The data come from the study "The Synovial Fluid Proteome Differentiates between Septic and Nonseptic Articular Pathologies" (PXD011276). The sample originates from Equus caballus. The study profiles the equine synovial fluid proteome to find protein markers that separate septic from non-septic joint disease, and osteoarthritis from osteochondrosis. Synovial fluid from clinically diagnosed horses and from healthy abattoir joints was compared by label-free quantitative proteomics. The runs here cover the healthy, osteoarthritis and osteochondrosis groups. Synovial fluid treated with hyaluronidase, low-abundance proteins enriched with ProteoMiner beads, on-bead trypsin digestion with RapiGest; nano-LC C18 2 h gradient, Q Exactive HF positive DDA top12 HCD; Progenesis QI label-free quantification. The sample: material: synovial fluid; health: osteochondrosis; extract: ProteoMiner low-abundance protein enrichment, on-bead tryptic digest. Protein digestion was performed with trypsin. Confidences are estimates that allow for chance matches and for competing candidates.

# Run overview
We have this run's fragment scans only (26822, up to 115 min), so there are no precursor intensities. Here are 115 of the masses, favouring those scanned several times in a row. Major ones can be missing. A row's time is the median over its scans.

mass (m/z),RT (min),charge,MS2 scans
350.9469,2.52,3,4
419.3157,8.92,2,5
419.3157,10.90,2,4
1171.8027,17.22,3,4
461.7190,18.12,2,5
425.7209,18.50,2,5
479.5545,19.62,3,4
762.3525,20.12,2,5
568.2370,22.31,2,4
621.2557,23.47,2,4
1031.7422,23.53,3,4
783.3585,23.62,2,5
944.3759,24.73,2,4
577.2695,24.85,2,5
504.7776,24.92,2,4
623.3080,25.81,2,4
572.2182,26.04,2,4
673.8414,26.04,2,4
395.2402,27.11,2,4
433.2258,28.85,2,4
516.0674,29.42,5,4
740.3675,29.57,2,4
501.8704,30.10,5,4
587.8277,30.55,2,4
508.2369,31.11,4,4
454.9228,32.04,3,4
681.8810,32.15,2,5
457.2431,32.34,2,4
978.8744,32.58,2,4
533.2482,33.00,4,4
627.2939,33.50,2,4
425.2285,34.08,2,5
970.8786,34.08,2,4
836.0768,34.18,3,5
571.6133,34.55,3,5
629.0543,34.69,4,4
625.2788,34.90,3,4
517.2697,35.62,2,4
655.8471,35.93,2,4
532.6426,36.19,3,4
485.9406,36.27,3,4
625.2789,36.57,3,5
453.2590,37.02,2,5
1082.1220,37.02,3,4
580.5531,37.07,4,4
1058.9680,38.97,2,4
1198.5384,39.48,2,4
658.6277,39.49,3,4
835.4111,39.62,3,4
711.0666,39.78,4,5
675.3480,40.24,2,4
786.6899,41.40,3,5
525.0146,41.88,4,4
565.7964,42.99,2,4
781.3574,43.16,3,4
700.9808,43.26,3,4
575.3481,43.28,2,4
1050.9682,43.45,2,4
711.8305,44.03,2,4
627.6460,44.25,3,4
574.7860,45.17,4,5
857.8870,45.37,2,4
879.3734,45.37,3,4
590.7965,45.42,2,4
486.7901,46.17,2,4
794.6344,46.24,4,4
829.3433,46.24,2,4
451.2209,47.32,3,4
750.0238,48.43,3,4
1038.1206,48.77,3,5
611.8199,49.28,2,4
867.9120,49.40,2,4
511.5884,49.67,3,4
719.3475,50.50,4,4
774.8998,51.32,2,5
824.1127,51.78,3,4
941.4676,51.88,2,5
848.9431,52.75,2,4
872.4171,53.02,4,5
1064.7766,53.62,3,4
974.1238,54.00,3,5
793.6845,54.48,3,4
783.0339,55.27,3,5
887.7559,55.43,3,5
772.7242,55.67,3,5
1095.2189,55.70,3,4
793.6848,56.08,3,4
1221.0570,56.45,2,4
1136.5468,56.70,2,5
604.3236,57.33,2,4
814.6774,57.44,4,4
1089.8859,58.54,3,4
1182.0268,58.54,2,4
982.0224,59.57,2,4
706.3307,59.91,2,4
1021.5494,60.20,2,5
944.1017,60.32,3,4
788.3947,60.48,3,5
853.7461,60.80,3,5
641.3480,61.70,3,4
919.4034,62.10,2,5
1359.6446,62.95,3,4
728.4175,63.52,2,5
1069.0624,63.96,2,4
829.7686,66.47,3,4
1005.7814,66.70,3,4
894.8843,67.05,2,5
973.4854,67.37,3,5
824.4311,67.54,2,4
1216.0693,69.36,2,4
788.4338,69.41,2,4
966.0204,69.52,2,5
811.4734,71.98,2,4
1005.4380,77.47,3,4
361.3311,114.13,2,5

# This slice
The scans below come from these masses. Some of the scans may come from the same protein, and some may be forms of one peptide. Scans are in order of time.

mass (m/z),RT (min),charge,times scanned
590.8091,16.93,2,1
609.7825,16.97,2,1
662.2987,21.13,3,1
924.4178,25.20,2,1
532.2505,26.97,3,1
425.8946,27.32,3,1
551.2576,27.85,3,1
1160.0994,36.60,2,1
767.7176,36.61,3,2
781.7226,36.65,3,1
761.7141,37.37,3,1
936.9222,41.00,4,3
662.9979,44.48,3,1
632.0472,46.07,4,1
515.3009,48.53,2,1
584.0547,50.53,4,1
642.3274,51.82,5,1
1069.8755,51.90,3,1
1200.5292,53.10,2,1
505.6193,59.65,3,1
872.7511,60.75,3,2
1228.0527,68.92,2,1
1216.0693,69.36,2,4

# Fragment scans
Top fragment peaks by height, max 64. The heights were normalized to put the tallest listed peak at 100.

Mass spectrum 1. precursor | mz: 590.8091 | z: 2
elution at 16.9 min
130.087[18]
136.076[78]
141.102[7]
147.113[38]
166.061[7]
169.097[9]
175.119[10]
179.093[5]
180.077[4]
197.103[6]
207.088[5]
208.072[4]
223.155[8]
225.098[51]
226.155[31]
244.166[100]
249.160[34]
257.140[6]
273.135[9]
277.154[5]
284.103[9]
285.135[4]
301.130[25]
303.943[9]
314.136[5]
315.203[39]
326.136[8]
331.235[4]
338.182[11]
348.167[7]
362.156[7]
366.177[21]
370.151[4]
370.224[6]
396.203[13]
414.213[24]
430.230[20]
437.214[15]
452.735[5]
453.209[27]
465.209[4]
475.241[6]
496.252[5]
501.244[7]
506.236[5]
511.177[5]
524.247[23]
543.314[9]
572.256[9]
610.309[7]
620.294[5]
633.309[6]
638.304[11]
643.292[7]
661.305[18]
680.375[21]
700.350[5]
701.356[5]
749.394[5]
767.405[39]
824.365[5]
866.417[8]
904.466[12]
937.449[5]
Peak annotations:
m/z 147.113: y1 +K
m/z 244.166: y2 +P
m/z 315.203: y3 +A
m/z 430.230: y4 +D
m/z 543.314: y5 +I
m/z 680.375: y6 +H
m/z 767.405: y7 +S
m/z 904.466: y8 +H
m/z 452.735: y8(2+)
m/z 277.154: b2 +IY
m/z 414.213: b3 +H
m/z 501.244: b4 +S
m/z 638.304: b5 +H
m/z 866.417: b7 +ID
m/z 937.449: b8 +A
m/z 130.087: y1-NH3
m/z 226.155: y2-H2O
m/z 749.394: y7-H2O
m/z 396.203: b3-H2O
m/z 620.294: b5-H2O
m/z 249.160: a2
m/z 610.309: a5
m/z 141.102: internal AP-CO
m/z 169.097: internal AP
m/z 197.103: internal HS-CO
m/z 207.088: internal HS-H2O
m/z 225.098: internal HS
m/z 273.135: internal YH-CO
m/z 301.130: internal YH
m/z 338.182: internal SHI
m/z 362.156: internal HSH
m/z 366.177: internal HID
m/z 437.214: internal HIDA
m/z 453.209: internal SHID
m/z 475.241: internal HSHI
m/z 136.076: imm. Y
Likeliest peptide: IYHSHIDAPK
Certainty: 99%
Alternative assignments: none found
Protein: Ceruloplasmin (CP, F6PQ46)

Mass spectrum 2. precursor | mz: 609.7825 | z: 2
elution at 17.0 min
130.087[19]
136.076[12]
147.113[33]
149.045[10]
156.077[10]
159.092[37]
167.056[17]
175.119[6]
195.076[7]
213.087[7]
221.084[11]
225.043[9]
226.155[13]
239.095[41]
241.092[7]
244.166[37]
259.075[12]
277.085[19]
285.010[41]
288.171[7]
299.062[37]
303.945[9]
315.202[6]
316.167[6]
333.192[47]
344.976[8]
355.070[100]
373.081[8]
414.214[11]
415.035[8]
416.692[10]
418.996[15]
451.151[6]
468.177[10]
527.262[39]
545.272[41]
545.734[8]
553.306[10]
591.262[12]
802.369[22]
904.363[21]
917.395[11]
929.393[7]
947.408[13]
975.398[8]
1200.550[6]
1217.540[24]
Relative to scan 1, this peptide measures about 37.95 Da heavier. Recurring here: that scan's b3, y1, y2 and y3. Shifted by that mass: scan 1's b7 to 904.363, b8 to 975.398, y4 to 468.177.
Peak annotations:
m/z 147.113: y1 +K
m/z 244.166: y2 +P
m/z 315.202: y3 +A
m/z 468.177: y4 +D[Cation:Ca]
m/z 414.214: b3 +IYH
m/z 904.363: b7
m/z 975.398: b8 +A
m/z 130.087: y1-NH3
m/z 226.155: y2-H2O
m/z 451.151: y4-NH3
m/z 947.408: a8
m/z 136.076: imm. Y
Likeliest peptide: IYHSHIDAPK with a calcium ion in place of two protons (+37.947 Da); the site is not settled
Certainty: 90%
Alternative assignments: none found
Protein: Ceruloplasmin (CP, F6PQ46)

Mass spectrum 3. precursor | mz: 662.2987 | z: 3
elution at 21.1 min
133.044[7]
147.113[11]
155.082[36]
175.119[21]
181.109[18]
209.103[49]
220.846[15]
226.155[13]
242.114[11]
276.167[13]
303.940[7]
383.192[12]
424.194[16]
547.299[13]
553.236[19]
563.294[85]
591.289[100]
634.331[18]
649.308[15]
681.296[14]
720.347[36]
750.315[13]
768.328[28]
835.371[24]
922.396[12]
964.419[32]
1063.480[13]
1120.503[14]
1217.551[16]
Peak annotations:
m/z 175.119: y1 +R
m/z 276.167: y2 +T
m/z 649.308: y5 +NC[Carbamidomethyl]V
m/z 720.347: y6 +A
m/z 835.371: y7 +D
m/z 964.419: y8 +E
m/z 1063.480: y9 +V
m/z 1120.503: y10 +G
m/z 1217.551: y11 +P
m/z 209.103: b2 +HA
m/z 424.194: b4 +SQ
m/z 553.236: b5 +E
m/z 681.296: b6 +Q
m/z 768.328: b7 +S
m/z 922.396: b9 +PG
m/z 750.315: b7-H2O
m/z 181.109: a2
m/z 155.082: internal PG
m/z 242.114: internal SPG
m/z 383.192: internal PGVE
m/z 133.044: imm. C(cam)
Likeliest peptide: HASQEQSPGVEDANC[Carbamidomethyl]VTR
Certainty: 99%
Alternative assignments: none found
Protein: Ceruloplasmin (CP, F6PQ46)

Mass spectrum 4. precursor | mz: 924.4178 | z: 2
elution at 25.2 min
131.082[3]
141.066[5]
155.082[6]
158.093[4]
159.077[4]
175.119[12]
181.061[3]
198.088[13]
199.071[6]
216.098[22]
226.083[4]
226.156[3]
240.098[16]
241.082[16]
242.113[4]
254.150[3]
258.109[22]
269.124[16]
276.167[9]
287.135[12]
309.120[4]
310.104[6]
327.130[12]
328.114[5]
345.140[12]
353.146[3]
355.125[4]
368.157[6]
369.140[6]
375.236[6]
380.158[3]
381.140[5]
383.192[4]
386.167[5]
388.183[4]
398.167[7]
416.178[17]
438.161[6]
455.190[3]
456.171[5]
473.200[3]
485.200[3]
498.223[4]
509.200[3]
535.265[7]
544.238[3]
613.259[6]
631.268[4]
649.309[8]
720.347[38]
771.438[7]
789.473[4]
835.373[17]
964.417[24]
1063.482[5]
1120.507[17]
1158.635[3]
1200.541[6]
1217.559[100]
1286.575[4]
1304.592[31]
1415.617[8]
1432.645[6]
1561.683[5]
Relative to scan 3, this peptide measures about 137.05 Da lighter. Recurring here: that scan's y2, y5, y6, y7, y8, y9, y10 and y11. Moved by the same mass: scan 3's b4 to 287.135 (b3 here), b5 to 416.178 (b4 here), b6 to 544.238 (b5 here), b7 to 631.268 (b6 here).
Peak annotations:
m/z 175.119: y1 +R
m/z 276.167: y2 +T
m/z 375.236: y3 +V
m/z 535.265: y4 +C[Carbamidomethyl]
m/z 649.309: y5 +N
m/z 720.347: y6 +A
m/z 835.373: y7 +D
m/z 964.417: y8 +E
m/z 1063.482: y9 +V
m/z 1120.507: y10 +G
m/z 1217.559: y11 +P
m/z 1304.592: y12 +S
m/z 1432.645: y13 +Q
m/z 1561.683: y14 +E
m/z 159.077: b2 +AS
m/z 287.135: b3 +Q
m/z 416.178: b4 +E
m/z 544.238: b5 +Q
m/z 631.268: b6 +S
m/z 158.093: y1-NH3
m/z 1200.541: y11-NH3
m/z 1286.575: y12-H2O
m/z 1415.617: y13-NH3
m/z 141.066: b2-H2O
m/z 269.124: b3-H2O
m/z 398.167: b4-H2O
m/z 613.259: b6-H2O
m/z 131.082: a2
m/z 388.183: a4
m/z 155.082: internal PG
m/z 198.088: internal SQ-H2O
m/z 216.098: internal SQ
m/z 240.098: internal QE-H2O
m/z 242.113: internal SPG
m/z 254.150: internal PGV
m/z 258.109: internal QE
m/z 327.130: internal SQE-H2O
m/z 345.140: internal SQE
m/z 368.157: internal QEQ-H2O
m/z 383.192: internal PGVE
m/z 386.167: internal QEQ
m/z 473.200: internal SQEQ
m/z 498.223: internal PGVED
Likeliest peptide: ASQEQSPGVEDANC[Carbamidomethyl]VTR
Certainty: 99%
Alternative assignments: none found
Protein: Ceruloplasmin (CP, F6PQ46)

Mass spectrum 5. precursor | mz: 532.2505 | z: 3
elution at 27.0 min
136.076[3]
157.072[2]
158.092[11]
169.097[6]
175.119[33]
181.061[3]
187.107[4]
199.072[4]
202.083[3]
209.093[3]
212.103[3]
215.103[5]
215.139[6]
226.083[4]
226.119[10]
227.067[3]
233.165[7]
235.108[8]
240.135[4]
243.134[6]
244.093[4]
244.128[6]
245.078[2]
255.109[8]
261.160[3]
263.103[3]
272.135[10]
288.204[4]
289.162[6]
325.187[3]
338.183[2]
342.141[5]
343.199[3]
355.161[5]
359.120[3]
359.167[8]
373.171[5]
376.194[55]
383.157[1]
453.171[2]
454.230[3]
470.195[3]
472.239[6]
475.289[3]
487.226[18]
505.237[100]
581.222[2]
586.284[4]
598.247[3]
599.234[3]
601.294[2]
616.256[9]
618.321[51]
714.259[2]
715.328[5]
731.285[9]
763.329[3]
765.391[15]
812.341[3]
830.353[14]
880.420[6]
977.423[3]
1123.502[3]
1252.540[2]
Peak annotations:
m/z 175.119: y1 +R
m/z 289.162: y2 +N
m/z 376.194: y3 +S
m/z 505.237: y4 +E
m/z 618.321: y5 +L
m/z 765.391: y6 +F
m/z 880.420: y7 +D
m/z 1123.502: y9 +NE
m/z 1252.540: y10 +E
m/z 215.103: b2 +VD
m/z 343.199: b3 +K
m/z 472.239: b4 +E
m/z 586.284: b5 +N
m/z 715.328: b6 +E
m/z 830.353: b7 +D
m/z 977.423: b8 +F
m/z 158.092: y1-NH3
m/z 272.135: y2-NH3
m/z 359.167: y3-NH3
m/z 487.226: y4-H2O
m/z 601.294: y5-NH3
m/z 325.187: b3-H2O
m/z 454.230: b4-H2O
m/z 812.341: b7-H2O
m/z 187.107: a2
m/z 202.083: internal SN
m/z 215.139: internal LE-CO
m/z 226.083: internal EN-H2O
m/z 227.067: internal ED-H2O
m/z 233.165: internal FL-CO
m/z 235.108: internal DF-CO
m/z 243.134: internal LE
m/z 244.093: internal EN
m/z 244.128: internal DK
m/z 245.078: internal ED
m/z 261.160: internal FL
m/z 263.103: internal DF
m/z 355.161: internal DKE-H2O
m/z 359.120: internal NED
m/z 373.171: internal DKE
Likeliest peptide: VDKENEDFLESNR
Certainty: 99%
Alternative assignments: none found
Protein: Ceruloplasmin (CP, F6PQ46)

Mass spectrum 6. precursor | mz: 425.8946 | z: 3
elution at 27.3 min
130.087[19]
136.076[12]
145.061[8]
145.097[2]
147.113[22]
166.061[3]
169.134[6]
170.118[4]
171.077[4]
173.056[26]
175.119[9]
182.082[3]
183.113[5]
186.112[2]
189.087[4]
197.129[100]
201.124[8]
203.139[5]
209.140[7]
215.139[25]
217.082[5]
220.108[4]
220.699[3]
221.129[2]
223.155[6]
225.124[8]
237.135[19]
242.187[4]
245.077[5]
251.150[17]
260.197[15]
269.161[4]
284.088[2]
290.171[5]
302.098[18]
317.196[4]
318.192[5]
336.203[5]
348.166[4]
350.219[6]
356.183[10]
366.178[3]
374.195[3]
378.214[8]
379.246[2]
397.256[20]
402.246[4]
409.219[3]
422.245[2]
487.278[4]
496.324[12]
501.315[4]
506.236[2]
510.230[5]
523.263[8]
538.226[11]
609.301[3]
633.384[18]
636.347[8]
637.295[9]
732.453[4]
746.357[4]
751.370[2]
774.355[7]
Peak annotations:
m/z 147.113: y1 +K
m/z 260.197: y2 +L
m/z 397.256: y3 +H
m/z 496.324: y4 +V
m/z 633.384: y5 +H
m/z 317.196: y5(2+)
m/z 732.453: y6 +V
m/z 130.087: y1-NH3
m/z 242.187: y2-H2O
m/z 379.246: y3-H2O
m/z 422.245: y7-H2O(2+)
m/z 225.124: b2-H2O
m/z 215.139: a2
m/z 284.088: internal GDE-H2O
m/z 302.098: internal GDE
m/z 336.203: internal VHV
m/z 348.166: internal EVH-H2O
m/z 350.219: internal VHL
m/z 366.178: internal EVH
m/z 374.195: internal HVH
m/z 487.278: internal HVHL
Likeliest peptide: EIGDEVHVHLK
Certainty: 99%
Alternative assignments: none found
Protein: Ceruloplasmin (CP, F6PQ46)

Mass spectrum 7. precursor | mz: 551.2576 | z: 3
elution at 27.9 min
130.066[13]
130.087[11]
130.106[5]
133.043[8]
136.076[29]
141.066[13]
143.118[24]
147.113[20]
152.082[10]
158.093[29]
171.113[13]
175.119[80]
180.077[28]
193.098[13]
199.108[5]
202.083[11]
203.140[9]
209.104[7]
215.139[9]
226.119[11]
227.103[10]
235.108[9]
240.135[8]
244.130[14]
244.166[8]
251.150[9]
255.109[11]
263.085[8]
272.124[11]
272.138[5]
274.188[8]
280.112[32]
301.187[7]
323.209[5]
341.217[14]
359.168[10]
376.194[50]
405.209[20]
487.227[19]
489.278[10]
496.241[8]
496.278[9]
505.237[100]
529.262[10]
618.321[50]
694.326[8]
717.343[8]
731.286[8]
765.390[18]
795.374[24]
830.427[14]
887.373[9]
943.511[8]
Against scan 5, this peptide measures about 57.02 Da heavier. The peaks in common include scan 5's y1, y3, y4, y5 and y6. Moved by the same mass: scan 5's b2 to 272.124, b4 to 529.262, b7 to 887.373.
Peak annotations:
m/z 175.119: y1 +R
m/z 376.194: y3 +SN
m/z 505.237: y4 +E
m/z 618.321: y5 +L
m/z 765.390: y6 +F
m/z 272.124: b2 +[Carbamidomethyl]-VD
m/z 529.262: b4 +KE
m/z 887.373: b7 +NED
m/z 158.093: y1-NH3
m/z 272.138: y2-NH3
m/z 359.168: y3-NH3
m/z 487.227: y4-H2O
m/z 244.130: a2
m/z 202.083: internal SN
Likeliest peptide: [Carbamidomethyl]-VDKENEDFLESNR
Certainty: 75%
Alternative assignments: none found
Protein: Ceruloplasmin (CP, F6PQ46), if the peptide is right

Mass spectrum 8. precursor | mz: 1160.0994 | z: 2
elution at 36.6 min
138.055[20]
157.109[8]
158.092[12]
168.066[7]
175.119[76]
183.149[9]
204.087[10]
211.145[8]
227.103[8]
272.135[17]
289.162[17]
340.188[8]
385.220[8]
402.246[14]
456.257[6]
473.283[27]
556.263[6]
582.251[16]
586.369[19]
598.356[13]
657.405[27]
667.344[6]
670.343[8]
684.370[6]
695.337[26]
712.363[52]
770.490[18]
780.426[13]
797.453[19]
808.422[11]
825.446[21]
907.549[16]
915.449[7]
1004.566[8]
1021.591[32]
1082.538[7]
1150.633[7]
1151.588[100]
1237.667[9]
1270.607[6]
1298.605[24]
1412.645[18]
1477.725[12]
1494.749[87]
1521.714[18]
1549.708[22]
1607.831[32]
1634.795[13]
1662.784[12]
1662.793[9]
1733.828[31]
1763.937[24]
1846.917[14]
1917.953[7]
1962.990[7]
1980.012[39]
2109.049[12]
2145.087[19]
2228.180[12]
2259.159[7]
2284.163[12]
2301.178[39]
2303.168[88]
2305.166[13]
Peak annotations:
m/z 175.119: y1 +R
m/z 289.162: y2 +N
m/z 402.246: y3 +L
m/z 473.283: y4 +A
m/z 586.369: y5 +L
m/z 657.405: y6 +A
m/z 770.490: y7 +L
m/z 907.549: y8 +H
m/z 1021.591: y9 +N
m/z 1150.633: y10 +E
m/z 1237.667: y11 +S
m/z 1494.749: y13 +PC[Carbamidomethyl]
m/z 1607.831: y14 +L
m/z 1763.937: y15 +R
m/z 1980.012: y17 +SE
m/z 2109.049: y18 +E
m/z 211.145: b2 +LP
m/z 340.188: b3 +E
m/z 556.263: b5 +SE
m/z 712.363: b6 +R
m/z 825.446: b7 +L
m/z 1082.538: b9 +PC[Carbamidomethyl]
m/z 1298.605: b11 +SE
m/z 1412.645: b12 +N
m/z 1549.708: b13 +H
m/z 1662.793: b14 +L
m/z 1733.828: b15 +A
m/z 1846.917: b16 +L
m/z 1917.953: b17 +A
m/z 2145.087: b19 +LN
m/z 157.109: y1-H2O
m/z 158.092: y1-NH3
m/z 272.135: y2-NH3
m/z 385.220: y3-NH3
m/z 456.257: y4-NH3
m/z 1004.566: y9-NH3
m/z 1477.725: y13-NH3
m/z 1962.990: y17-NH3
m/z 695.337: b6-NH3
m/z 808.422: b7-NH3
m/z 915.449: b16-NH3(2+)
m/z 183.149: a2
m/z 684.370: a6
m/z 797.453: a7
m/z 1270.607: a11
m/z 1521.714: a13
m/z 1634.795: a14
m/z 1151.588: precursor-NH3(2+)
m/z 227.103: internal PE
Likeliest peptide: LPESERLPC[Carbamidomethyl]SENHLALALNR
Certainty: 99%
Alternative assignments: none found
Protein: Albumin (ALB, P35747)

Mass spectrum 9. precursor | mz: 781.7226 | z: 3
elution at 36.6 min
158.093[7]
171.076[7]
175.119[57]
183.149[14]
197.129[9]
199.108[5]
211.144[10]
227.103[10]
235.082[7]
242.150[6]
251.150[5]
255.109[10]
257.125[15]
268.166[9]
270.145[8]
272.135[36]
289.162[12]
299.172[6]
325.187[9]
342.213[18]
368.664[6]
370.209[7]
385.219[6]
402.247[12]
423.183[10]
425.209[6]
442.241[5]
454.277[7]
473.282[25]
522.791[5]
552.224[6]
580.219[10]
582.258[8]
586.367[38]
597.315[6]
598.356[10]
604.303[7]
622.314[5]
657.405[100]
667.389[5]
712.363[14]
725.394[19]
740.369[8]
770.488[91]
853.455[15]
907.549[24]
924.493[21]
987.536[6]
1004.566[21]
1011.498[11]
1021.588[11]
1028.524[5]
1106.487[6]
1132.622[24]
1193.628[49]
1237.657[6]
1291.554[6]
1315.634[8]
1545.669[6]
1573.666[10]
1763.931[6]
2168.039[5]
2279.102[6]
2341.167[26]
Against scan 8, this peptide measures about 23.96 Da heavier. Shared peaks include that scan's y4, y5, y6, y7, y8, y9, y11 and y15. Shifted by that mass: scan 8's b5 to 580.219, b9 to 1106.487, b13 to 1573.666.
Peak annotations:
m/z 175.119: y1 +R
m/z 289.162: y2 +N
m/z 402.247: y3 +L
m/z 473.282: y4 +A
m/z 586.367: y5 +L
m/z 657.405: y6 +A
m/z 770.488: y7 +L
m/z 907.549: y8 +H
m/z 454.277: y8(2+)
m/z 1021.588: y9 +N
m/z 1237.657: y11 +SE
m/z 1763.931: y15
m/z 211.144: b2 +LP
m/z 580.219: b5 +E[Cation:Al]SE
m/z 368.664: b6(2+) +R
m/z 425.209: b7(2+) +L
m/z 1106.487: b9 +PC[Carbamidomethyl]
m/z 1573.666: b13
m/z 158.093: y1-NH3
m/z 272.135: y2-NH3
m/z 385.219: y3-NH3
m/z 1004.566: y9-NH3
m/z 1132.622: y10-H2O
m/z 183.149: a2
m/z 552.224: a5
m/z 1545.669: a13
m/z 251.150: internal HL
m/z 299.172: internal ALN
Likeliest peptide: LPESERLPC[Carbamidomethyl]SENHLALALNR, carrying an aluminium ion in place of three protons (+23.958 Da) at an undetermined site
Certainty: 90%
Alternative assignments: none found
Protein: Albumin (ALB, P35747)

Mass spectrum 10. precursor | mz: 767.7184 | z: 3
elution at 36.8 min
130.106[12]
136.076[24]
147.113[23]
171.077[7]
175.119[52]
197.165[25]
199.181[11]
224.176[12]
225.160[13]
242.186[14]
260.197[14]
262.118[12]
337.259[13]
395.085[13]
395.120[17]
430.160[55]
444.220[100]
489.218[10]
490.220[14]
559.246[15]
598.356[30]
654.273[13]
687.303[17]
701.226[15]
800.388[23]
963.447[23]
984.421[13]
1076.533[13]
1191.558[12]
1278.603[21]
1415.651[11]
Peak annotations:
m/z 175.119: y1 +R
m/z 444.220: y4 +GPD
m/z 559.246: y5 +N[Deamidated]
m/z 687.303: y6 +Q
m/z 800.388: y7 +L
m/z 963.447: y8 +Y
m/z 1076.533: y9 +I
m/z 1191.558: y10 +D
m/z 1278.603: y11 +S
m/z 1415.651: y12 +H
m/z 242.186: b2 +KL
m/z 224.176: b2-H2O
m/z 225.160: b2-NH3
m/z 337.259: b3-H2O
m/z 136.076: imm. Y
Likeliest peptide: KLISVDTEHSDIYLQN[Deamidated]GPDR
Certainty: 98%
Alternative assignments: none found
Protein: Ceruloplasmin (CP, F6PQ46)

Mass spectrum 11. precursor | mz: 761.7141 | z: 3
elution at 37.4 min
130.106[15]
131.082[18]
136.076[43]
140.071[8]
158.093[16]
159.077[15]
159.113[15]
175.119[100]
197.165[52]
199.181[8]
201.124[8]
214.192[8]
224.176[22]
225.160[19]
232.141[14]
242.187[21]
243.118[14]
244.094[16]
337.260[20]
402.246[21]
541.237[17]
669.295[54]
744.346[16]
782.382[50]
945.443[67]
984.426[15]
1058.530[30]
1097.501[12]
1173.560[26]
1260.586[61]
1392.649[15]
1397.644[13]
Against scan 10, this peptide measures about 18.01 Da lighter. The peaks in common include scan 10's b2 and y1. Shifted by that mass: scan 10's y5 to 541.237, y6 to 669.295, y7 to 782.382, y8 to 945.443, y9 to 1058.530.
Peak annotations:
m/z 175.119: y1 +R
m/z 541.237: y5
m/z 669.295: y6 +Q
m/z 782.382: y7 +L
m/z 945.443: y8 +Y
m/z 1058.530: y9 +I
m/z 1173.560: y10 +D
m/z 1260.586: y11 +S
m/z 1397.644: y12 +H
m/z 242.187: b2 +KL
m/z 158.093: y1-NH3
m/z 224.176: b2-H2O
m/z 225.160: b2-NH3
m/z 337.260: b3-H2O
m/z 214.192: a2
m/z 201.124: internal IS
m/z 136.076: imm. Y
Likeliest peptide: KLISVDTEHSDIYLQN[Ammonia-loss]GPDR
Certainty: 65%
Alternative assignments: KLISVDTEHSDIYLQ[Ammonia-loss]NGPDR (prob. 5%)
Protein: Ceruloplasmin (CP, F6PQ46), if the peptide is right

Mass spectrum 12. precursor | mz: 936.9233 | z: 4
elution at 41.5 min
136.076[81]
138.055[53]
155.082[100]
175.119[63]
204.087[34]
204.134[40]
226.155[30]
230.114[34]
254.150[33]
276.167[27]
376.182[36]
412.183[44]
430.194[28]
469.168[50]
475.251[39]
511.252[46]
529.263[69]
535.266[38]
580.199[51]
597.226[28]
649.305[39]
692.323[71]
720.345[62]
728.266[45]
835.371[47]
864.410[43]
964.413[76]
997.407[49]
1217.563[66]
Against scan 3, the neutral mass is about 1759.79 Da heavier. Recurring here: that scan's y1, y2, y5, y6, y7, y8 and y11.
Peak annotations:
m/z 175.119: y1 +R
m/z 276.167: y2 +T
m/z 535.266: y4 +C[Carbamidomethyl]V
m/z 649.305: y5 +N
m/z 720.345: y6 +A
m/z 835.371: y7 +D
m/z 964.413: y8 +E
m/z 1217.563: y11 +PGV
m/z 430.194: b4
m/z 529.263: b5 +V
m/z 692.323: b6 +Y
m/z 412.183: b4-H2O
m/z 511.252: b5-H2O
m/z 155.082: internal PG
m/z 254.150: internal PGV
m/z 136.076: imm. Y
Likeliest peptide: ADDKVYPGEQYTYVMHASQEQSPGVEDANC[Carbamidomethyl]VTR
Certainty: 90%
Alternative assignments: none found
Protein: Ceruloplasmin (CP, F6PQ46)

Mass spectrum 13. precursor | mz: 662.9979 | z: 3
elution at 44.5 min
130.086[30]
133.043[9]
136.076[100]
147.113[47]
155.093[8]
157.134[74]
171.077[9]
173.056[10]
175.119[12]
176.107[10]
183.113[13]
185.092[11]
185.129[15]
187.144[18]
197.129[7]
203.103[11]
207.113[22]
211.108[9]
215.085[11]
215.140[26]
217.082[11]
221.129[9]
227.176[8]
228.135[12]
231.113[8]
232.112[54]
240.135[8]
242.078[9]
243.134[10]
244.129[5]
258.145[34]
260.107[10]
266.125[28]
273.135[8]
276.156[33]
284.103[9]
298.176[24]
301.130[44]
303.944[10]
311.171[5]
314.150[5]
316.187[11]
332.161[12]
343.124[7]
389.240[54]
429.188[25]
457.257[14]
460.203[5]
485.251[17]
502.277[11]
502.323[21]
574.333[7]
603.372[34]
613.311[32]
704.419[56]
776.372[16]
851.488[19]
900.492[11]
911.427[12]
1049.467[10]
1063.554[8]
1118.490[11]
Peak annotations:
m/z 147.113: y1 +K
m/z 276.156: y2 +E
m/z 389.240: y3 +L
m/z 502.323: y4 +I
m/z 603.372: y5 +T
m/z 704.419: y6 +T
m/z 851.488: y7 +F
m/z 185.129: b2 +AL
m/z 485.251: b4 +YH
m/z 613.311: b5 +Q
m/z 776.372: b6 +Y
m/z 1049.467: b9 +TDG
m/z 130.086: y1-NH3
m/z 258.145: y2-H2O
m/z 1118.490: b10-H2O
m/z 157.134: a2
m/z 457.257: a4
m/z 173.056: internal DG
m/z 185.092: internal TT-H2O
m/z 187.144: internal TI-CO
m/z 197.129: internal TI-H2O
m/z 203.103: internal TT
m/z 215.140: internal TI
m/z 217.082: internal TD
m/z 227.176: internal IL
m/z 243.134: internal LE
m/z 266.125: internal HQ
m/z 273.135: internal YH-CO
m/z 298.176: internal TTI-H2O
m/z 301.130: internal YH
m/z 316.187: internal TTI
m/z 429.188: internal YHQ
m/z 136.076: imm. Y
Likeliest peptide: ALYHQYTDGSFTTILEK
Certainty: 99%
Alternative assignments: none found
Protein: Ceruloplasmin (CP, F6PQ46)

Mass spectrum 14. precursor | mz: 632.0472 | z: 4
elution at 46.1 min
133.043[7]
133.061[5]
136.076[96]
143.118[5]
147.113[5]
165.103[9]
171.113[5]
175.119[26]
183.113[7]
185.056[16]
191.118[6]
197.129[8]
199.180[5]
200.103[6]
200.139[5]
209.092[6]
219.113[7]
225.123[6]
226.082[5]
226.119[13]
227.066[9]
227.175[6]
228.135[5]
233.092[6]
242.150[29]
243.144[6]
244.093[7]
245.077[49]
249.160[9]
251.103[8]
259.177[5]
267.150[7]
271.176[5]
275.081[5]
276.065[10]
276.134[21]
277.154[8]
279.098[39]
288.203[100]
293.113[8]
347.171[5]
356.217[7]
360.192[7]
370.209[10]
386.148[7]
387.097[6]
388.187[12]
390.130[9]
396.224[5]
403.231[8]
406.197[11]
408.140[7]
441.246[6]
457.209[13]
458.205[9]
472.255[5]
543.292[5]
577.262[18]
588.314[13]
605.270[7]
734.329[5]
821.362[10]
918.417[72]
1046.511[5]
Peak annotations:
m/z 175.119: y1 +R
m/z 288.203: y2 +I
m/z 403.231: y3 +D
m/z 734.329: y6 +SED
m/z 821.362: y7 +S
m/z 918.417: y8 +P
m/z 1046.511: y9 +K
m/z 242.150: b3 +AGL
m/z 370.209: b4 +Q
m/z 441.246: b5 +A
m/z 588.314: b6 +F
m/z 271.176: y2-NH3
m/z 347.171: internal QAF
m/z 133.043: imm. C(cam)
Likeliest peptide: AGLQAFFQVQDC[Carbamidomethyl]NKPSSEDDIR
Certainty: 99%
Alternative assignments: none found
Protein: Ceruloplasmin (CP, F6PQ46)

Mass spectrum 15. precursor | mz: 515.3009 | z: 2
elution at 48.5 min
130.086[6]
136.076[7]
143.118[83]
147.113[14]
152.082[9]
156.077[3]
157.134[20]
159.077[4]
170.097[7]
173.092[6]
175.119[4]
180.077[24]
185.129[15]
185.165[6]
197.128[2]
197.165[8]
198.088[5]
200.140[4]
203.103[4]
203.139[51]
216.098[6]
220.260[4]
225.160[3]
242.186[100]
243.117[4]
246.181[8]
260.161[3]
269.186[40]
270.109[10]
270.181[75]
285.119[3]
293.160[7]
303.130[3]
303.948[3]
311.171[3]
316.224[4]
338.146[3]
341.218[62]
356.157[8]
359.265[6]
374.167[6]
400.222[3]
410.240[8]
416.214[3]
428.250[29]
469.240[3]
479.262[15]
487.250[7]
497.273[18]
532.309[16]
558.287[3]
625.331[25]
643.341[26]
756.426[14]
Peak annotations:
m/z 203.139: y2 +LA
m/z 270.181: b2 +[Carbamidomethyl]-LV
m/z 341.218: b3 +A
m/z 428.250: b4 +S
m/z 643.341: b6 +SQ
m/z 756.426: b7 +L
m/z 185.129: y2-H2O
m/z 410.240: b4-H2O
m/z 497.273: b5-H2O
m/z 625.331: b6-H2O
m/z 143.118: a1
m/z 242.186: a2
m/z 159.077: internal AS
m/z 198.088: internal SQ-H2O
m/z 216.098: internal SQ
m/z 285.119: internal SSQ-H2O
m/z 303.130: internal SSQ
m/z 374.167: internal ASSQ
m/z 400.222: internal SQLA
m/z 416.214: internal SSQL
Likeliest peptide: [Carbamidomethyl]-LVASSQLALA
Certainty: 75%
Alternative assignments: none found
Protein: Albumin (ALB, P35747), if the peptide is right

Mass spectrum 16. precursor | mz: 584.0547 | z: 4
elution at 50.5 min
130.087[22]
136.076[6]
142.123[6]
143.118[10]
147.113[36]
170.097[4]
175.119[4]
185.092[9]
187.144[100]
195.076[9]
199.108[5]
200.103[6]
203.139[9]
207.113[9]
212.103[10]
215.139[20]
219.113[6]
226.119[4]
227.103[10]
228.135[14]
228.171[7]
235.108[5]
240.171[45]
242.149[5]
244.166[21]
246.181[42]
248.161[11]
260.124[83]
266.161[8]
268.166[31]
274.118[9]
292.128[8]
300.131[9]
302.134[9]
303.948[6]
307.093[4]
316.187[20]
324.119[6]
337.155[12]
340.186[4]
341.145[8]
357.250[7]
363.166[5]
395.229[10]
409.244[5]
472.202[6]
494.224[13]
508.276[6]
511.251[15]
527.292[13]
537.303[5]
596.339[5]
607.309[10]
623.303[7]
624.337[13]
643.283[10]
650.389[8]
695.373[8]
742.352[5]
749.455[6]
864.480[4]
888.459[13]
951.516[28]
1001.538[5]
Peak annotations:
m/z 147.113: y1 +K
m/z 246.181: y2 +V
m/z 508.276: y4 +FD
m/z 623.303: y5 +D
m/z 888.459: y7 +HK
m/z 1001.538: y8 +I
m/z 212.103: b2 +NP
m/z 341.145: b3 +E
m/z 511.251: b5 +LG
m/z 624.337: b6 +L
m/z 695.373: b7 +A
m/z 130.087: y1-NH3
m/z 228.171: y2-H2O
m/z 195.076: b2-NH3
m/z 324.119: b3-NH3
m/z 494.224: b5-NH3
m/z 607.309: b6-NH3
m/z 596.339: a6
m/z 242.149: internal GLA
m/z 274.118: internal GSF-H2O
m/z 292.128: internal GSF
m/z 340.186: internal PEL
m/z 363.166: internal GSFA
Likeliest peptide: NPELGLAQGSFAFIHKDFDVK
Certainty: 99%
Alternative assignments: none found
Protein: Serpin family A member 10 (SERPINA10, A0A5F5Q4D2)

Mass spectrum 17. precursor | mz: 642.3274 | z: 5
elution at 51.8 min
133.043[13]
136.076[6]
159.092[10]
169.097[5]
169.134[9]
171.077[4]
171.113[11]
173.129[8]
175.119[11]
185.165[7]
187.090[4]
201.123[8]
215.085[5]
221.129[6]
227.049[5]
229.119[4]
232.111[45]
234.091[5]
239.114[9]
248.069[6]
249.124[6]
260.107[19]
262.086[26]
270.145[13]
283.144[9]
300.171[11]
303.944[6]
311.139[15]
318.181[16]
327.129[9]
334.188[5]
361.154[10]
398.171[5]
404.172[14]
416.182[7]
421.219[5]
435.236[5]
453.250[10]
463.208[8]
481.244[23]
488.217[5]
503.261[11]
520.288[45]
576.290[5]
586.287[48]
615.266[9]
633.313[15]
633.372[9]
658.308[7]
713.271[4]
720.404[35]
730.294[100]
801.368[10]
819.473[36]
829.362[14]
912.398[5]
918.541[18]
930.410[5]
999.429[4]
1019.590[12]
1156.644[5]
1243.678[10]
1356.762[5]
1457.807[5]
Peak annotations:
m/z 175.119: y1 +R
m/z 520.288: y4 +PTF
m/z 633.372: y5 +L
m/z 720.404: y6 +S
m/z 819.473: y7 +V
m/z 918.541: y8 +V
m/z 1019.590: y9 +T
m/z 1156.644: y10 +H
m/z 1243.678: y11 +S
m/z 1356.762: y12 +I
m/z 1457.807: y13 +T
m/z 248.069: b2 +SC[Carbamidomethyl]
m/z 404.172: b3 +R
m/z 615.266: b5 +PN
m/z 730.294: b6 +D
m/z 829.362: b7 +V
m/z 930.410: b8 +T
m/z 503.261: y4-NH3
m/z 713.271: b6-NH3
m/z 912.398: b8-H2O
m/z 801.368: a7
m/z 173.129: internal VT-CO
m/z 201.123: internal VT
m/z 221.129: internal TF-CO
m/z 229.119: internal LD
m/z 232.111: internal C[Carbamidomethyl]V-CO
m/z 234.091: internal TC[Carbamidomethyl]-CO
m/z 239.114: internal HT
m/z 249.124: internal TF
m/z 260.107: internal C[Carbamidomethyl]V
m/z 262.086: internal TC[Carbamidomethyl]
m/z 327.129: internal PND
m/z 334.188: internal PVH
m/z 361.154: internal VTC[Carbamidomethyl]
m/z 435.236: internal PVHT
m/z 488.217: internal C[Carbamidomethyl]VLD
m/z 133.043: imm. C(cam)
Likeliest peptide: SC[Carbamidomethyl]RPNDVTC[Carbamidomethyl]VLDPVHTISHTVVSLPTFR
Certainty: 99%
Alternative assignments: none found
Protein: Fibulin-1 (FBLN1, A0A3Q2GXX5)

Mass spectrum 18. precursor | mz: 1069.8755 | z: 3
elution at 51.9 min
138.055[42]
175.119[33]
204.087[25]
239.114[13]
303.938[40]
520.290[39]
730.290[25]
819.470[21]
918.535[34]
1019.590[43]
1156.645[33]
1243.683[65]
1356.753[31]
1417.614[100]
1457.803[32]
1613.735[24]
The same neutral mass as scan 17, in a different charge state and at about the same time. Recurring here: that scan's y4, y7, y8, y9, y10, y11, y12 and y13.
Peak annotations:
m/z 175.119: y1 +R
m/z 520.290: y4 +PTF
m/z 819.470: y7 +VSL
m/z 918.535: y8 +V
m/z 1019.590: y9 +T
m/z 1156.645: y10 +H
m/z 1243.683: y11 +S
m/z 1356.753: y12 +I
m/z 1457.803: y13 +T
m/z 730.290: b6
m/z 1417.614: b12
m/z 1613.735: b14 +PV
m/z 239.114: internal HT
Likeliest peptide: SC[Carbamidomethyl]RPNDVTC[Carbamidomethyl]VLDPVHTISHTVVSLPTFR
Certainty: 90%
Alternative assignments: none found
Protein: Fibulin-1 (FBLN1, A0A3Q2GXX5)

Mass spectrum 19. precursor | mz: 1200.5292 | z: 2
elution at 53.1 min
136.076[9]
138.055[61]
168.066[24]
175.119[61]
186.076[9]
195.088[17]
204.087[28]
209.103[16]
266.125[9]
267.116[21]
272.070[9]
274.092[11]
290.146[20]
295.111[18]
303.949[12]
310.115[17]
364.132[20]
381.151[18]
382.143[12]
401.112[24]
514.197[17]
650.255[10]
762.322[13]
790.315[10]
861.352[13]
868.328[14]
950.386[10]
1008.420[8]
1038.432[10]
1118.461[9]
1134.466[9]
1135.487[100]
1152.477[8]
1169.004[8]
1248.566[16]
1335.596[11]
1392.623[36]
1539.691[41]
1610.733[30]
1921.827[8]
Peak annotations:
m/z 175.119: y1 +R
m/z 290.146: y2 +D
m/z 650.255: y5 +C[Carbamidomethyl]AE
m/z 868.328: y7 +SM
m/z 1038.432: y9 +GL
m/z 1135.487: y10 +P
m/z 1248.566: y11 +L
m/z 1335.596: y12 +S
m/z 1392.623: y13 +G
m/z 1539.691: y14 +F
m/z 1610.733: y15 +A
m/z 295.111: b2 +MY
m/z 382.143: b3 +S
m/z 790.315: b7
m/z 861.352: b8 +A
m/z 1008.420: b9 +F
m/z 1152.477: b11 +GS
m/z 1118.461: y10-NH3
m/z 364.132: b3-H2O
m/z 1134.466: b11-H2O
m/z 267.116: a2
m/z 762.322: a7
m/z 195.088: internal GH
m/z 209.103: internal HA
m/z 266.125: internal GHA
m/z 310.115: internal N[Deamidated]GH
m/z 381.151: internal N[Deamidated]GHA
m/z 136.076: imm. Y
Likeliest peptide: MYSVN[Deamidated]GHAFGSLPGLSMC[Carbamidomethyl]AEDR
Certainty: 95%
Alternative assignments: none found
Protein: Ceruloplasmin (CP, F6PQ46)

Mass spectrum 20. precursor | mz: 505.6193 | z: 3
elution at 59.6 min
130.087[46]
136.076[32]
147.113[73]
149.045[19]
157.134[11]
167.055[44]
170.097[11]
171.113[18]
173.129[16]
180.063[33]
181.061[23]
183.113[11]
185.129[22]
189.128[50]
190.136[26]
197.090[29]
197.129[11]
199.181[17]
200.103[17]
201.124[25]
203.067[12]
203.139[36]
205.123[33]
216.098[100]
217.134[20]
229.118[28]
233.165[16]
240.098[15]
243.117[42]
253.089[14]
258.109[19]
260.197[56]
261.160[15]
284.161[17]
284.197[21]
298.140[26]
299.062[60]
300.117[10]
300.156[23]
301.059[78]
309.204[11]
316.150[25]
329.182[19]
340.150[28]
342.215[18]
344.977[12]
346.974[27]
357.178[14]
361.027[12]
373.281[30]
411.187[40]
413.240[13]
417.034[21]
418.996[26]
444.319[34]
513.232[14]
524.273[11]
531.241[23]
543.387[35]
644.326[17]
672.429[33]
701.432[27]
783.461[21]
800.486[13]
Peak annotations:
m/z 147.113: y1 +K
m/z 260.197: y2 +L
m/z 373.281: y3 +L
m/z 444.319: y4 +A
m/z 543.387: y5 +V
m/z 672.429: y6 +E
m/z 800.486: y7 +Q
m/z 216.098: b2 +SQ
m/z 329.182: b3 +L
m/z 531.241: b5 +DS
m/z 644.326: b6 +L
m/z 130.087: y1-NH3
m/z 783.461: y7-NH3
m/z 513.232: b5-H2O
m/z 284.197: internal VAL
m/z 298.140: internal LDS-H2O
m/z 300.156: internal EVA
m/z 316.150: internal LDS
m/z 357.178: internal QLD
m/z 413.240: internal EVAL
Likeliest peptide: SQLDSLAQEVALLK
Certainty: 99%
Alternative assignments: none found
Protein: C-type lectin domain family 3 member B (CLEC3B, A0A3Q2GT53)

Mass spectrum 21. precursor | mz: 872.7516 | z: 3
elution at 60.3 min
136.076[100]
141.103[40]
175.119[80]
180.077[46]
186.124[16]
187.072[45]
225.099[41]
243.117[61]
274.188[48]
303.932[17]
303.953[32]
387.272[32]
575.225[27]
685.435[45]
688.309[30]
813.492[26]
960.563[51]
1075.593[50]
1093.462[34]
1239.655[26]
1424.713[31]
Peak annotations:
m/z 175.119: y1 +R
m/z 274.188: y2 +V
m/z 387.272: y3 +I
m/z 685.435: y6 +NAL
m/z 813.492: y7 +Q
m/z 960.563: y8 +F
m/z 1075.593: y9 +D
m/z 1424.713: y12 +GEY
m/z 186.124: b1 +[Carbamidomethyl]-K
m/z 575.225: b4 +NC[Carbamidomethyl]D
m/z 688.309: b5 +L
m/z 1093.462: b8 +FEE
m/z 187.072: internal GE
m/z 136.076: imm. Y
Likeliest peptide: [Carbamidomethyl]-KNC[Carbamidomethyl]DLFEEVGEYDFQNALIVR
Certainty: 85%
Alternative assignments: none found
Protein: Albumin (ALB, P35747)

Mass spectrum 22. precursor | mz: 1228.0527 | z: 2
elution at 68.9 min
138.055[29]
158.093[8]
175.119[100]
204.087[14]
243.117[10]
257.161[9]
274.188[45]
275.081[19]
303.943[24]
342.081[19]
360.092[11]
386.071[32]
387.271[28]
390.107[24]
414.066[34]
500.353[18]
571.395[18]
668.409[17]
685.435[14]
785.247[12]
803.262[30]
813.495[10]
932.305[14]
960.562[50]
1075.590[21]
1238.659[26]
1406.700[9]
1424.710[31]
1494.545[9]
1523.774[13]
Relative to scan 21, this peptide measures about 161.14 Da lighter. Shared peaks include that scan's y1, y2, y3, y6, y7, y8, y9 and y12. Shifted by that mass: scan 21's b8 to 932.305 (b7 here).
Peak annotations:
m/z 175.119: y1 +R
m/z 274.188: y2 +V
m/z 387.271: y3 +I
m/z 500.353: y4 +L
m/z 571.395: y5 +A
m/z 685.435: y6 +N
m/z 813.495: y7 +Q
m/z 960.562: y8 +F
m/z 1075.590: y9 +D
m/z 1238.659: y10 +Y
m/z 1424.710: y12 +GE
m/z 1523.774: y13 +V
m/z 275.081: b2 +NC[Carbamidomethyl]
m/z 414.066: b3 +D[Cation:Al]
m/z 803.262: b6 +LFE
m/z 932.305: b7 +E
m/z 158.093: y1-NH3
m/z 257.161: y2-NH3
m/z 668.409: y6-NH3
m/z 1406.700: y12-H2O
m/z 785.247: b6-H2O
m/z 386.071: a3
Likeliest peptide: NC[Carbamidomethyl]DLFEEVGEYDFQNALIVR + an aluminium ion in place of three protons (+23.958 Da) (site open)
Certainty: 90%
Alternative assignments: none found
Protein: Albumin (ALB, P35747)

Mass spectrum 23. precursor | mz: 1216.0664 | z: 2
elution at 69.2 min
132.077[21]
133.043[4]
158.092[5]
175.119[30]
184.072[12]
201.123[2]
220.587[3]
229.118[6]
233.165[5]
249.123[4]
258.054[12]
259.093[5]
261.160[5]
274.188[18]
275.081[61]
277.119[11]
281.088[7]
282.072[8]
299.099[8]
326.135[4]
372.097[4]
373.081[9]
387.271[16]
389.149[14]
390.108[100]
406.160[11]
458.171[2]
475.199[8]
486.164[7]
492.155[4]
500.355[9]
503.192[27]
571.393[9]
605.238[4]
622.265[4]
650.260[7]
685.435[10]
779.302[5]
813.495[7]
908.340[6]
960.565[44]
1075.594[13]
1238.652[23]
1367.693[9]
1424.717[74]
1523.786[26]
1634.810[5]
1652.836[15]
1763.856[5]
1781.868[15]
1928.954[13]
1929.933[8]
Compared with scan 22, this peptide measures about 23.97 Da lighter. Recurring here: scan 22's y5, y6, y7, y8, y9, y10, y12 and y13. Moved by the same mass: scan 22's b6 to 779.302, b7 to 908.340.
Peak annotations:
m/z 175.119: y1 +R
m/z 274.188: y2 +V
m/z 387.271: y3 +I
m/z 500.355: y4 +L
m/z 571.393: y5 +A
m/z 685.435: y6 +N
m/z 813.495: y7 +Q
m/z 960.565: y8 +F
m/z 1075.594: y9 +D
m/z 1238.652: y10 +Y
m/z 1367.693: y11 +E
m/z 1424.717: y12 +G
m/z 1523.786: y13 +V
m/z 1652.836: y14 +E
m/z 1781.868: y15 +E
m/z 1928.954: y16 +F
m/z 275.081: b2 +NC[Carbamidomethyl]
m/z 390.108: b3 +D
m/z 503.192: b4 +L
m/z 650.260: b5 +F
m/z 779.302: b6 +E
m/z 908.340: b7 +E
m/z 158.092: y1-NH3
m/z 1634.810: y14-H2O
m/z 1763.856: y15-H2O
m/z 258.054: b2-NH3
m/z 372.097: b3-H2O
m/z 373.081: b3-NH3
m/z 486.164: b4-NH3
m/z 475.199: a4
m/z 622.265: a5
m/z 201.123: internal DL-CO
m/z 229.118: internal DL
m/z 233.165: internal LF-CO
m/z 249.123: internal FE-CO
m/z 259.093: internal EE
m/z 261.160: internal LF
m/z 277.119: internal FE
m/z 389.149: internal C[Carbamidomethyl]DL
m/z 406.160: internal FEE
m/z 133.043: imm. C(cam)
Likeliest peptide: NC[Carbamidomethyl]DLFEEVGEYDFQNALIVR
Certainty: 99%
Alternative assignments: none found
Protein: Albumin (ALB, P35747)

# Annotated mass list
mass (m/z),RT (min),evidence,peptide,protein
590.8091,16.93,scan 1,IYHSHIDAPK,Ceruloplasmin (F6PQ46)
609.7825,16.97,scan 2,IYHSHIDAPK with a calcium ion in place of two protons (+37.947 Da); the site is not settled,Ceruloplasmin (F6PQ46)
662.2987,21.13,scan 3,HASQEQSPGVEDANC[Carbamidomethyl]VTR,Ceruloplasmin (F6PQ46)
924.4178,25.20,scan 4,ASQEQSPGVEDANC[Carbamidomethyl]VTR,Ceruloplasmin (F6PQ46)
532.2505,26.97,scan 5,VDKENEDFLESNR,Ceruloplasmin (F6PQ46)
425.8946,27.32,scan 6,EIGDEVHVHLK,Ceruloplasmin (F6PQ46)
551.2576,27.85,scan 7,[Carbamidomethyl]-VDKENEDFLESNR (uncertain),"Ceruloplasmin (F6PQ46), if the peptide is right"
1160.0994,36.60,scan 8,LPESERLPC[Carbamidomethyl]SENHLALALNR,ALB
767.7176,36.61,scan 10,KLISVDTEHSDIYLQN[Deamidated]GPDR,Ceruloplasmin (F6PQ46)
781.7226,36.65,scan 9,LPESERLPC[Carbamidomethyl]SENHLALALNR with an aluminium ion in place of three protons (+23.958 Da); the site is not settled,ALB
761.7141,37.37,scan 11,KLISVDTEHSDIYLQN[Ammonia-loss]GPDR (uncertain),"Ceruloplasmin (F6PQ46), if the peptide is right"
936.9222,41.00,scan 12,ADDKVYPGEQYTYVMHASQEQSPGVEDANC[Carbamidomethyl]VTR,Ceruloplasmin (F6PQ46)
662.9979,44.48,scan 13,ALYHQYTDGSFTTILEK,Ceruloplasmin (F6PQ46)
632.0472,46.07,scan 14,AGLQAFFQVQDC[Carbamidomethyl]NKPSSEDDIR,Ceruloplasmin (F6PQ46)
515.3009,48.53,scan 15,[Carbamidomethyl]-LVASSQLALA (uncertain),"ALB, if the peptide is right"
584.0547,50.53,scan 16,NPELGLAQGSFAFIHKDFDVK,SERPINA10
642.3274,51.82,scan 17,SC[Carbamidomethyl]RPNDVTC[Carbamidomethyl]VLDPVHTISHTVVSLPTFR,FBLN1
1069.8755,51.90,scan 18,SC[Carbamidomethyl]RPNDVTC[Carbamidomethyl]VLDPVHTISHTVVSLPTFR,FBLN1
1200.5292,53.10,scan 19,MYSVN[Deamidated]GHAFGSLPGLSMC[Carbamidomethyl]AEDR,Ceruloplasmin (F6PQ46)
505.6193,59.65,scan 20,SQLDSLAQEVALLK,CLEC3B
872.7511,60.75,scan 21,[Carbamidomethyl]-KNC[Carbamidomethyl]DLFEEVGEYDFQNALIVR,ALB
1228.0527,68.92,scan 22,NC[Carbamidomethyl]DLFEEVGEYDFQNALIVR + an aluminium ion in place of three protons (+23.958 Da) (site open),ALB
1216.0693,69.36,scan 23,NC[Carbamidomethyl]DLFEEVGEYDFQNALIVR,ALB

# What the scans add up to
- Scans 1, 2, 3, 4, 5, 6, 10, 12, 13, 14 and 19: 10 peptides of Ceruloplasmin (CP, F6PQ46). These scans cover residues 42-61, 69-85, 99-109, 144-186, 245-279 and 345-366 of its 1066 residues. Scans 7 and 11 may belong here too.
- Scans 8, 9, 21, 22 and 23: 3 peptides of Albumin (ALB, P35747). These scans cover residues 413-433 and 463-482 of its 607 residues. Scan 15 may belong here too.